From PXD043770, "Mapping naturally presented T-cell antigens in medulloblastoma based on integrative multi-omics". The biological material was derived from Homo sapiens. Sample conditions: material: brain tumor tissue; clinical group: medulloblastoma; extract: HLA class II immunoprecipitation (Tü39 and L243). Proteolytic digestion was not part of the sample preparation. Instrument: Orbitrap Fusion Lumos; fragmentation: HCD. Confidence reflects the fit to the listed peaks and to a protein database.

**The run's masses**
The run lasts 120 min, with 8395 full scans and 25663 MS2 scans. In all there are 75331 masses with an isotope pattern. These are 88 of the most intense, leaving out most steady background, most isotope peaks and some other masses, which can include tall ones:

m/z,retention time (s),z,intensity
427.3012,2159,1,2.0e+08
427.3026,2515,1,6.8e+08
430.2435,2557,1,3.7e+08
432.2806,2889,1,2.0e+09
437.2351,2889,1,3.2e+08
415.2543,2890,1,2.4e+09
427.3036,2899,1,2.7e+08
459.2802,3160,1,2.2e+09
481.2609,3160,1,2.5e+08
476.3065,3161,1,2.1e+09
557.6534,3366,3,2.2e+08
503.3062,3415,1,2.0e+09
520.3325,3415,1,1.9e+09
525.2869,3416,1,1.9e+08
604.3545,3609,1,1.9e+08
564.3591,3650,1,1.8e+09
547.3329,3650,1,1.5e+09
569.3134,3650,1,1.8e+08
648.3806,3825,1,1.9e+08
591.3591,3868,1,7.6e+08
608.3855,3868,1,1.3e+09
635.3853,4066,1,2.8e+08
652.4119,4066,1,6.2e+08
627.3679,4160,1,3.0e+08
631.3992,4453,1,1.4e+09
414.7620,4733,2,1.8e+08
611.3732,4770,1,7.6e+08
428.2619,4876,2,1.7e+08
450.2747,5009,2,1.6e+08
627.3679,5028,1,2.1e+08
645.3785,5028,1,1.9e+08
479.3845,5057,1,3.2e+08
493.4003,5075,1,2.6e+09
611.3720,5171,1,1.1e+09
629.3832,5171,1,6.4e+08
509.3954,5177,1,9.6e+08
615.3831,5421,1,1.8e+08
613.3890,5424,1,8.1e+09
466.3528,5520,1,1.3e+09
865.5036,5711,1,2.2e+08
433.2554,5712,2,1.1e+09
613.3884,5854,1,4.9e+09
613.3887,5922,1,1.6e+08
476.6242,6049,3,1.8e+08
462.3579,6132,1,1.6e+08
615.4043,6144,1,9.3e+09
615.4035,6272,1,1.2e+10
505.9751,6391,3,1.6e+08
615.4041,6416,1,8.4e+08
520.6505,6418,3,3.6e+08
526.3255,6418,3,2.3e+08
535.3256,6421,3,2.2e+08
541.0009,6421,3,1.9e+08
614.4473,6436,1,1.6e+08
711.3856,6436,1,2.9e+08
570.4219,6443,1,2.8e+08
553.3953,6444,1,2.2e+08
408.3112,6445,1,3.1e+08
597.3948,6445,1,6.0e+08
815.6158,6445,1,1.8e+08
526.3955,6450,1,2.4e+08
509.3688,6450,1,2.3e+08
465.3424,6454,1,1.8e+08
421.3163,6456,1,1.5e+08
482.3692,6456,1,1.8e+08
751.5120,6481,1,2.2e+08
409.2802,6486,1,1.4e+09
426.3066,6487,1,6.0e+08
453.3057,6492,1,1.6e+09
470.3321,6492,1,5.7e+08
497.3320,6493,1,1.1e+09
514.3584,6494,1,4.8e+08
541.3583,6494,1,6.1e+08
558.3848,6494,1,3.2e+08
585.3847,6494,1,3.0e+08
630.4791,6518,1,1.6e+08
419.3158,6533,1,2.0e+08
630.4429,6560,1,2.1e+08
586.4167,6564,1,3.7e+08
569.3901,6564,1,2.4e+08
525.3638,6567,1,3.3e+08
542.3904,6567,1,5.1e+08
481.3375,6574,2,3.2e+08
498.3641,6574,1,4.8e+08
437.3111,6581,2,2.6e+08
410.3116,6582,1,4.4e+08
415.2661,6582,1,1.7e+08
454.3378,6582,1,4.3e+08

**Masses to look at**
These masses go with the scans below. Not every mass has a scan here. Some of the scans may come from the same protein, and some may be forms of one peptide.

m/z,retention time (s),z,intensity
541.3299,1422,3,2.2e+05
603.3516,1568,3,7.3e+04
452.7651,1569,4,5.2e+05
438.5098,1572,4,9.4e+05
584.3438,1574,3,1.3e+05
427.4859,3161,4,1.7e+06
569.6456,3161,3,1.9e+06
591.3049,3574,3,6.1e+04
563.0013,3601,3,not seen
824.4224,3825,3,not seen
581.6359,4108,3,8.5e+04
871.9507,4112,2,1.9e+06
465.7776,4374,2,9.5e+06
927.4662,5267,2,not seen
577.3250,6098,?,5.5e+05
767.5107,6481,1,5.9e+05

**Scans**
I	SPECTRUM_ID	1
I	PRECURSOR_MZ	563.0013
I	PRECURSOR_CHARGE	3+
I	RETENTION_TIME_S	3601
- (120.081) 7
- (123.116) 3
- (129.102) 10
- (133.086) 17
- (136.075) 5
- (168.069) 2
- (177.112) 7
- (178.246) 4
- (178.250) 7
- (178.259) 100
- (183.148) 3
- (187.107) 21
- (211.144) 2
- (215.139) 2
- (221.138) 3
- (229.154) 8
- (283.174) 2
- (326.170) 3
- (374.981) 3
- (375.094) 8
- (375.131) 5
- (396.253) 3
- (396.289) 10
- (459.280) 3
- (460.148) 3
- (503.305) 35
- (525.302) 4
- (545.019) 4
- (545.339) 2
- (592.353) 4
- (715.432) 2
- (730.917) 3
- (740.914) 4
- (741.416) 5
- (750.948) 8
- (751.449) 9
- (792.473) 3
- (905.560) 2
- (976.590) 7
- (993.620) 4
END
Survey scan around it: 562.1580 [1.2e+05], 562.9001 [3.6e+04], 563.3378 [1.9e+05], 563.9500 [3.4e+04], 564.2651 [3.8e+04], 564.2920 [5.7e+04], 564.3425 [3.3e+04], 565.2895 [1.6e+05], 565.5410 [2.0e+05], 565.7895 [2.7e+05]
Assignment: APRPGLLSLAKPLDAPA, 90%
From: Protein Wiz (WIZ, O95785)
Fragment ions:
m/z 187.107: y2
m/z 592.353: b6
m/z 792.473: b8
m/z 905.560: b9
m/z 976.590: b10
m/z 715.432: b14²⁺
m/z 750.948: b15²⁺
m/z 751.449: y15-NH3²⁺

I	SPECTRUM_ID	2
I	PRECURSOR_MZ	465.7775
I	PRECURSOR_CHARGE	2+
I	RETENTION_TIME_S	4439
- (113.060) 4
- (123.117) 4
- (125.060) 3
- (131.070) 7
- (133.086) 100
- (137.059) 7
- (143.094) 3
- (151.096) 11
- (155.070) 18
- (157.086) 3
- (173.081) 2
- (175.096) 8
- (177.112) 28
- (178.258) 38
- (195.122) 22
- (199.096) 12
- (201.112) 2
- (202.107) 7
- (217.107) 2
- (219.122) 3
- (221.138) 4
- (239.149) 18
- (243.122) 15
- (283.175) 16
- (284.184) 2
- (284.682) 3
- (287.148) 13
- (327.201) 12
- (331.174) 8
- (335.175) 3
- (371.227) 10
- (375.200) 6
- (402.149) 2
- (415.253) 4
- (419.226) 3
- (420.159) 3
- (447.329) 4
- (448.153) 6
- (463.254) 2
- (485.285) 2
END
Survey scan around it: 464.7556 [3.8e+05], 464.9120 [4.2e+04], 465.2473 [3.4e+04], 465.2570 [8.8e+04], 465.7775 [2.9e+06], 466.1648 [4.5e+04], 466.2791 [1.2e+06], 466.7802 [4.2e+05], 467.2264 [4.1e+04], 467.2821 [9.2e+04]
Assignment: not identified

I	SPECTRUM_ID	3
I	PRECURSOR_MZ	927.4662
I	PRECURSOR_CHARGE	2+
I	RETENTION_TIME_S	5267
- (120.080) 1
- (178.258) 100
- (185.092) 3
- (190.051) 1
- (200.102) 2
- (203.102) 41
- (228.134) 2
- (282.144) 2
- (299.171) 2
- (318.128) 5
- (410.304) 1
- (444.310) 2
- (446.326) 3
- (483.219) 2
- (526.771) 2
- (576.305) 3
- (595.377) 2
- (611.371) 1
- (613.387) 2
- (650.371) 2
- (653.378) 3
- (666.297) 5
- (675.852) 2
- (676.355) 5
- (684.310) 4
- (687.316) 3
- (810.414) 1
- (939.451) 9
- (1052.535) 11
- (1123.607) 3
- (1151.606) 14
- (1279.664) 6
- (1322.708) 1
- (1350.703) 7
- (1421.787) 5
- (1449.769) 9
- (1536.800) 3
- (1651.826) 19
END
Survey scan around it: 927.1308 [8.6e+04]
Assignment: (pyro)-QNVERLSELVQAVSDPS, 99%
From: Tripeptidyl-peptidase 1 (TPP1, O14773)
Fragment ions:
m/z 203.102: y2
m/z 318.128: y3
m/z 810.414: b7
m/z 939.451: b8
m/z 1052.535: b9
m/z 526.771: b9²⁺
m/z 1151.606: b10
m/z 576.305: b10²⁺
m/z 1279.664: b11
m/z 1350.703: b12
m/z 675.852: b12²⁺
m/z 1449.769: b13
m/z 1536.800: b14
m/z 1651.826: b15
m/z 185.092: y2-H2O
m/z 1123.607: a10
m/z 1322.708: a12
m/z 200.102: internal QA
m/z 228.134: internal VQ
m/z 299.171: internal VQA

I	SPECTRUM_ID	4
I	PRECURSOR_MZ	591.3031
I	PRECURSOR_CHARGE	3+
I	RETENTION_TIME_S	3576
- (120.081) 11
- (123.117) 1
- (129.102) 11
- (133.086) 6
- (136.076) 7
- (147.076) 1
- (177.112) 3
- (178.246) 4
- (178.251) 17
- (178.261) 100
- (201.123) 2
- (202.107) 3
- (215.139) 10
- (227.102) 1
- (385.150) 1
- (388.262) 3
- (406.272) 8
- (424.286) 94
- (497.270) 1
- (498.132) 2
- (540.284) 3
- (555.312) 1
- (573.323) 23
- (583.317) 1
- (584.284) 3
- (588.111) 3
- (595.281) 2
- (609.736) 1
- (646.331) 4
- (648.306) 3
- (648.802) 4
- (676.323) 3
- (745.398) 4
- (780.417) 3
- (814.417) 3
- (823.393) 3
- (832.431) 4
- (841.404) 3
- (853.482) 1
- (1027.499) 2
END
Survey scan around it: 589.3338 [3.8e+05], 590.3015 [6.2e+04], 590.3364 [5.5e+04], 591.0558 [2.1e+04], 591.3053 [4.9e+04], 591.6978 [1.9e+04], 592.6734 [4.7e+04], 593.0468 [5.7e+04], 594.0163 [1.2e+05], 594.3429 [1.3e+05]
Assignment: NDRIFVSVTNEHLID, 90%
From: Tumor necrosis factor ligand superfamily member 10 (TNFSF10, P50591)
Fragment ions:
m/z 497.270: y4
m/z 841.404: y7
m/z 1027.499: y9
m/z 646.331: b5
m/z 745.398: b6
m/z 832.431: b7
m/z 823.393: y7-H2O
m/z 814.417: b7-H2O
m/z 120.081: imm F

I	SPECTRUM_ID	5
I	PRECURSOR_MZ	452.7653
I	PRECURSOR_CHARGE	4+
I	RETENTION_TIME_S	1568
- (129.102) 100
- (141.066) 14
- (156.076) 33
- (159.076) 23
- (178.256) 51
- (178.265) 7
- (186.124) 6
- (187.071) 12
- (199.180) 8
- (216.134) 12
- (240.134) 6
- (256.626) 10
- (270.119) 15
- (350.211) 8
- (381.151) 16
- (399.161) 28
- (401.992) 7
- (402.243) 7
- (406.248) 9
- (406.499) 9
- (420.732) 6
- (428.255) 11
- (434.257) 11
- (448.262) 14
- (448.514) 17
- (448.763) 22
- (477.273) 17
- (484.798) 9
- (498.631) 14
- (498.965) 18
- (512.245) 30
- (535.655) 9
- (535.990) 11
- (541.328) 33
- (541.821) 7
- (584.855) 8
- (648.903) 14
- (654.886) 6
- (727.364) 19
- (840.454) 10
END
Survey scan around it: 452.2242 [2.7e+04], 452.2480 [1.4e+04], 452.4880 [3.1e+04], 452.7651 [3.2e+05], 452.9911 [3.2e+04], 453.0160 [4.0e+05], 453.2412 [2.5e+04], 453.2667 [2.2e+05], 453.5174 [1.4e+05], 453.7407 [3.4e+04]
Assignment: GEKGKNIKIISKIENH, 99%
From: Pyruvate kinase PKM (PKM, P14618)
Fragment ions:
m/z 156.076: y1
m/z 270.119: y2
m/z 399.161: y3
m/z 512.245: y4
m/z 256.626: y4²⁺
m/z 840.454: y7
m/z 420.732: y7²⁺
m/z 477.273: y8²⁺
m/z 654.886: y11²⁺
m/z 498.631: y13³⁺
m/z 406.248: y14⁴⁺
m/z 187.071: b2
m/z 428.255: b8²⁺
m/z 484.798: b9²⁺
m/z 584.855: b11²⁺
m/z 648.903: b12²⁺
m/z 381.151: y3-H2O
m/z 159.076: a2
m/z 448.262: precursor-H2O⁴⁺
m/z 186.124: internal KG
m/z 216.134: internal SK
m/z 406.499: y14⁴⁺ M+1
m/z 448.514: precursor-H2O⁴⁺ M+1
m/z 448.763: precursor-H2O⁴⁺ M+2
m/z 498.965: y13³⁺ M+1

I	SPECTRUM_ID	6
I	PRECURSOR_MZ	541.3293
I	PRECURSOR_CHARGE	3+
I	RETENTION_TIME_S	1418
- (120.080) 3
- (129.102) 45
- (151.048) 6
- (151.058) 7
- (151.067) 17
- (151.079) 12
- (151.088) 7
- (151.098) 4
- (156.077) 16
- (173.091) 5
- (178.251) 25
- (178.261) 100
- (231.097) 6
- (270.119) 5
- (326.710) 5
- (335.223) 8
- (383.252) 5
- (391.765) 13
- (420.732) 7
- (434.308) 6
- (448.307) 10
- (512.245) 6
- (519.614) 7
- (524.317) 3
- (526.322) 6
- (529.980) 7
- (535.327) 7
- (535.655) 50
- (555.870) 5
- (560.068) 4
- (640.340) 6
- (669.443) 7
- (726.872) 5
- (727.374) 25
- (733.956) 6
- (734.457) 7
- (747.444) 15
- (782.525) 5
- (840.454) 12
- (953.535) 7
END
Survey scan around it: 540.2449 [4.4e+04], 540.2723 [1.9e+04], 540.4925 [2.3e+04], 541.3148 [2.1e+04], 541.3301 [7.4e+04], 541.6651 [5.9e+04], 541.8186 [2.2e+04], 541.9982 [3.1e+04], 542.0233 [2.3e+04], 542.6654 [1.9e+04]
Against scan 5, the neutral mass is about 186.07 Da lighter. The peaks in common include scan 5's y1, y2, y4, y7 and y7²⁺. Shifted by that mass, divided by the ion's charge: scan 5's b8²⁺ to 335.223 (b6²⁺ here), b9²⁺ to 391.765 (b7²⁺ here), b12²⁺ to 555.870 (b10²⁺ here).
Assignment: KGKNIKIISKIENH, 99%
From: Pyruvate kinase PKM (PKM, P14618)
Fragment ions:
m/z 156.077: y1
m/z 270.119: y2
m/z 512.245: y4
m/z 640.340: y5
m/z 727.374: y6
m/z 840.454: y7
m/z 420.732: y7²⁺
m/z 953.535: y8
m/z 747.444: y13²⁺
m/z 669.443: b6
m/z 335.223: b6²⁺
m/z 782.525: b7
m/z 391.765: b7²⁺
m/z 448.307: b8²⁺
m/z 555.870: b10²⁺
m/z 733.956: b13²⁺
m/z 524.317: b5-NH3
m/z 326.710: b6-NH3²⁺
m/z 383.252: b7-NH3²⁺
m/z 535.327: precursor-H2O³⁺
m/z 535.655: precursor-NH3³⁺
m/z 734.457: b13²⁺ M+1

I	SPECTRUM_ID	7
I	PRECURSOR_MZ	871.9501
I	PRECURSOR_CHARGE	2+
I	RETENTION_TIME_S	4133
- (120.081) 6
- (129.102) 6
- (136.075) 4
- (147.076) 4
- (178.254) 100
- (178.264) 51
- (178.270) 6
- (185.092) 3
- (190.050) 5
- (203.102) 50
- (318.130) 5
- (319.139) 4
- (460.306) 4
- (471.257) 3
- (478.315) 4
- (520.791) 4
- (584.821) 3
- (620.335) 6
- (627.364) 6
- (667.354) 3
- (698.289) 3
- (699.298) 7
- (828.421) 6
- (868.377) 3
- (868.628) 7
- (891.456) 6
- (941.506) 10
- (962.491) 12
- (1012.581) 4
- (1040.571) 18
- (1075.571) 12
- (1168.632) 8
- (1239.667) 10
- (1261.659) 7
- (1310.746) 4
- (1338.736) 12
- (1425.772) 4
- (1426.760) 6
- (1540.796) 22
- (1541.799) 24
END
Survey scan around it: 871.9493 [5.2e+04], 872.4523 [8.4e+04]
Relative to scan 3, this peptide measures about 111.03 Da lighter. Shared peaks include that scan's y2 and y3. Shifted by that mass, divided by the ion's charge: scan 3's b8 to 828.421 (b7 here), b9 to 941.506 (b8 here), b9²⁺ to 471.257 (b8²⁺ here), b10 to 1040.571 (b9 here), b10²⁺ to 520.791 (b9²⁺ here).
Assignment: NVERLSELVQAVSDPS, 99%
From: Tripeptidyl-peptidase 1 (TPP1, O14773)
Fragment ions:
m/z 203.102: y2
m/z 318.130: y3
m/z 828.421: b7
m/z 941.506: b8
m/z 471.257: b8²⁺
m/z 1040.571: b9
m/z 520.791: b9²⁺
m/z 1168.632: b10
m/z 584.821: b10²⁺
m/z 1239.667: b11
m/z 620.335: b11²⁺
m/z 1338.736: b12
m/z 1425.772: b13
m/z 1540.796: b14
m/z 185.092: y2-H2O
m/z 1012.581: a9
m/z 1310.746: a12
m/z 1541.799: b14 M+1
Probably co-isolated: GFNYWIASSRSVDLQ (2+, m/z 871.93): y1 147.076, b3 319.139, y8 891.456, y9 962.491, y10 1075.571, y11 1261.659

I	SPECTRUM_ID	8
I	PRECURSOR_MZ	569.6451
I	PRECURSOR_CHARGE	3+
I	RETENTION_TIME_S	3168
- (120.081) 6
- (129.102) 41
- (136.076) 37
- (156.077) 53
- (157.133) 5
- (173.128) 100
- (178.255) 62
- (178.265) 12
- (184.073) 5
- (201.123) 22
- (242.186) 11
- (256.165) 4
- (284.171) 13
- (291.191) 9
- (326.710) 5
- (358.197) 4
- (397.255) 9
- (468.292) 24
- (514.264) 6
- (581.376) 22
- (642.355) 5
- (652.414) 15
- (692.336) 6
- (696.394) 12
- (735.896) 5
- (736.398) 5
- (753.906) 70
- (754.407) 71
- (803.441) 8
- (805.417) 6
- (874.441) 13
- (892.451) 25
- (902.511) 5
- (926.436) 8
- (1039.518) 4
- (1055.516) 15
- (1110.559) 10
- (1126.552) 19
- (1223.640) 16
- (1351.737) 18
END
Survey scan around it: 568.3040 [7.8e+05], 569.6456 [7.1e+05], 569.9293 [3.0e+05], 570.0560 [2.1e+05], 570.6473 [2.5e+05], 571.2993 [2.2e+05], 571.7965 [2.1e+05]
Assignment: TVDARVYSYALALKH, 99%
From: ADP-sugar pyrophosphatase (NUDT5, Q9UKK9)
Fragment ions:
m/z 156.077: y1
m/z 284.171: y2
m/z 397.255: y3
m/z 468.292: y4
m/z 581.376: y5
m/z 291.191: y5²⁺
m/z 652.414: y6
m/z 326.710: y6²⁺
m/z 902.511: y8
m/z 696.394: y12²⁺
m/z 753.906: y13²⁺
m/z 803.441: y14²⁺
m/z 201.123: b2
m/z 642.355: b6
m/z 805.417: b7
m/z 892.451: b8
m/z 1055.516: b9
m/z 1126.552: b10
m/z 874.441: b8-H2O
m/z 173.128: a2
m/z 242.186: internal LK
m/z 256.165: internal ALA
m/z 136.076: imm Y
m/z 754.407: y13²⁺ M+1

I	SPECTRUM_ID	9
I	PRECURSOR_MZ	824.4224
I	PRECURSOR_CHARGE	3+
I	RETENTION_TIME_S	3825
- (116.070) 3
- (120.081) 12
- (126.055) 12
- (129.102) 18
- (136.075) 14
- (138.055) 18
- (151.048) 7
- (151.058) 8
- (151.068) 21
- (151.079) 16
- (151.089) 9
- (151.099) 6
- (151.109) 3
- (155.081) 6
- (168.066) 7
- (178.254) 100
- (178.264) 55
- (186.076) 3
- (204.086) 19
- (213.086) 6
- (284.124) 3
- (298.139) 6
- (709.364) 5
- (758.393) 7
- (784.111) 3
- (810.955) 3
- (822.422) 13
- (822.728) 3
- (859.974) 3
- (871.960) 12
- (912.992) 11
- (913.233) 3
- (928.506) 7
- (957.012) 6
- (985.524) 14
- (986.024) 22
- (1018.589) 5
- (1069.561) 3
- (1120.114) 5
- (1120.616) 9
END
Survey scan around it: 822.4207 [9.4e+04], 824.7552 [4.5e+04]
Assignment: PPPRPVYTNHWAVQVLGGPAEAD, 90%
From: Proprotein convertase subtilisin/kexin type 6 (PCSK6, P29122)
Fragment ions:
m/z 758.393: b13²⁺
m/z 822.422: b14²⁺
m/z 871.960: b15²⁺
m/z 928.506: b16²⁺
m/z 957.012: b17²⁺
m/z 985.524: b18²⁺
m/z 1069.561: b20²⁺
m/z 136.075: imm Y
m/z 986.024: b18²⁺ M+1

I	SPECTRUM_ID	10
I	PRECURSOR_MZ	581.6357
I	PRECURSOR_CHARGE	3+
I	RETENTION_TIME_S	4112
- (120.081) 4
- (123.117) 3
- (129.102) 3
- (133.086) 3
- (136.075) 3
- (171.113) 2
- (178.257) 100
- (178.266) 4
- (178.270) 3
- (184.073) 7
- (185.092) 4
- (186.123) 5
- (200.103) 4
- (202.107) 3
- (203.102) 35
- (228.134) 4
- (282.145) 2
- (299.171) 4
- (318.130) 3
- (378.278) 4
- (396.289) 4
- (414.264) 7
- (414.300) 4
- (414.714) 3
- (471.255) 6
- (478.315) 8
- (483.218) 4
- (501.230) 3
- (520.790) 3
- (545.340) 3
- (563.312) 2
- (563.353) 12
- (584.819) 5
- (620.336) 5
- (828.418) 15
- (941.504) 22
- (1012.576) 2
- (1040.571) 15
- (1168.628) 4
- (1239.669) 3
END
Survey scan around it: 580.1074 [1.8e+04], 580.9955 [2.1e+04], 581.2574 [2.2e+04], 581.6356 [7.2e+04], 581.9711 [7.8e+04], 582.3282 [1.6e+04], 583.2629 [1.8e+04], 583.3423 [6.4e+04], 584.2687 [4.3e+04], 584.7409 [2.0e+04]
The same neutral mass as scan 7, at another charge and at about the same time. The peaks in common include scan 7's b9, b9²⁺, b10, b10²⁺, b11, b11²⁺, y2 and y3.
Assignment: NVERLSELVQAVSDPS, 90%
From: Tripeptidyl-peptidase 1 (TPP1, O14773)
Fragment ions:
m/z 203.102: y2
m/z 318.130: y3
m/z 828.418: b7
m/z 414.714: b7²⁺
m/z 941.504: b8
m/z 471.255: b8²⁺
m/z 1040.571: b9
m/z 520.790: b9²⁺
m/z 1168.628: b10
m/z 584.819: b10²⁺
m/z 1239.669: b11
m/z 620.336: b11²⁺
m/z 185.092: y2-H2O
m/z 186.123: a2
m/z 1012.576: a9
m/z 299.171: internal VQA

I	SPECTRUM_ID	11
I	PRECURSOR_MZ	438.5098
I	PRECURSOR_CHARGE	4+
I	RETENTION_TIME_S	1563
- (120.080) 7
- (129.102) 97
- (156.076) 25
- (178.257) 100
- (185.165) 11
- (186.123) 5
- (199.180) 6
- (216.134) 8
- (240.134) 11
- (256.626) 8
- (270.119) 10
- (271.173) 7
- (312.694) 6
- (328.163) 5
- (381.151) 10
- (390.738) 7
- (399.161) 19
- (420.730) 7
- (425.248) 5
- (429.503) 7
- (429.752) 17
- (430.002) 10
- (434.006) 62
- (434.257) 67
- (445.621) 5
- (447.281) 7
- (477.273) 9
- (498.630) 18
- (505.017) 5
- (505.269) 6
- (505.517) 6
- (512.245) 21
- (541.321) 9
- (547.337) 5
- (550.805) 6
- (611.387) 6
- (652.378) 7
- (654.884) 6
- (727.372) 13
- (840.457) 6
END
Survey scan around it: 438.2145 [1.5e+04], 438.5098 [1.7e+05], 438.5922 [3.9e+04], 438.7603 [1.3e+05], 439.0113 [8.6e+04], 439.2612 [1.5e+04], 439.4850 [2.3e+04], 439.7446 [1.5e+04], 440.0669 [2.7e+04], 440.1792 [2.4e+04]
Compared with scan 5, this peptide measures about 57.02 Da lighter. Recurring here: scan 5's y3, y4, y4²⁺, y7, y7²⁺, y8²⁺, y11²⁺ and y13³⁺.
Assignment: EKGKNIKIISKIENH, 99%
From: Pyruvate kinase PKM (PKM, P14618)
Fragment ions:
m/z 156.076: y1
m/z 270.119: y2
m/z 399.161: y3
m/z 512.245: y4
m/z 256.626: y4²⁺
m/z 727.372: y6
m/z 840.457: y7
m/z 420.730: y7²⁺
m/z 477.273: y8²⁺
m/z 541.321: y9²⁺
m/z 654.884: y11²⁺
m/z 498.630: y13³⁺
m/z 381.151: y3-H2O
m/z 240.134: b2-H2O
m/z 425.248: b4-H2O
m/z 652.378: b6-H2O
m/z 390.738: b7-H2O²⁺
m/z 447.281: b8-H2O²⁺
m/z 547.337: b10-H2O²⁺
m/z 611.387: b11-H2O²⁺
m/z 434.006: precursor-H2O⁴⁺
m/z 434.257: precursor-NH3⁴⁺
m/z 186.123: internal KG
m/z 216.134: internal SK

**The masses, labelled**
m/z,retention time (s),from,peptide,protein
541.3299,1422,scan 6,KGKNIKIISKIENH,PKM
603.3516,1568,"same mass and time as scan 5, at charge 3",GEKGKNIKIISKIENH,PKM
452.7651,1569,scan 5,GEKGKNIKIISKIENH,PKM
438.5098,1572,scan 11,EKGKNIKIISKIENH,PKM
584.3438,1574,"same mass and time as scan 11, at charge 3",EKGKNIKIISKIENH,PKM
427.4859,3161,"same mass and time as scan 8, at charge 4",TVDARVYSYALALKH,NUDT5
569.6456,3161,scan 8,TVDARVYSYALALKH,NUDT5
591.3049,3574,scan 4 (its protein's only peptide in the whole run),NDRIFVSVTNEHLID,TNFSF10 (rests on one peptide)
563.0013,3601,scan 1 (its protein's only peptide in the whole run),APRPGLLSLAKPLDAPA,WIZ (rests on one peptide)
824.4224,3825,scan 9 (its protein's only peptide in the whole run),PPPRPVYTNHWAVQVLGGPAEAD,PCSK6 (rests on one peptide)
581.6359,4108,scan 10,NVERLSELVQAVSDPS,TPP1
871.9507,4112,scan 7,NVERLSELVQAVSDPS,TPP1
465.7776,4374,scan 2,"likely an ethoxylated polymer, in a series with steps of C2H4O",-
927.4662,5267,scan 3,(pyro)-QNVERLSELVQAVSDPS,TPP1
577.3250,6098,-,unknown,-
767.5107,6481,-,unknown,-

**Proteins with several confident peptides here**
- Scans 3, 7 and 10: 2 peptides of Tripeptidyl-peptidase 1 (TPP1, O14773). These scans cover residues 56-72 of its 563 residues.
- Scans 5, 6 and 11: 3 peptides of Pyruvate kinase PKM (PKM, P14618). These scans cover residues 259-274 of its 531 residues.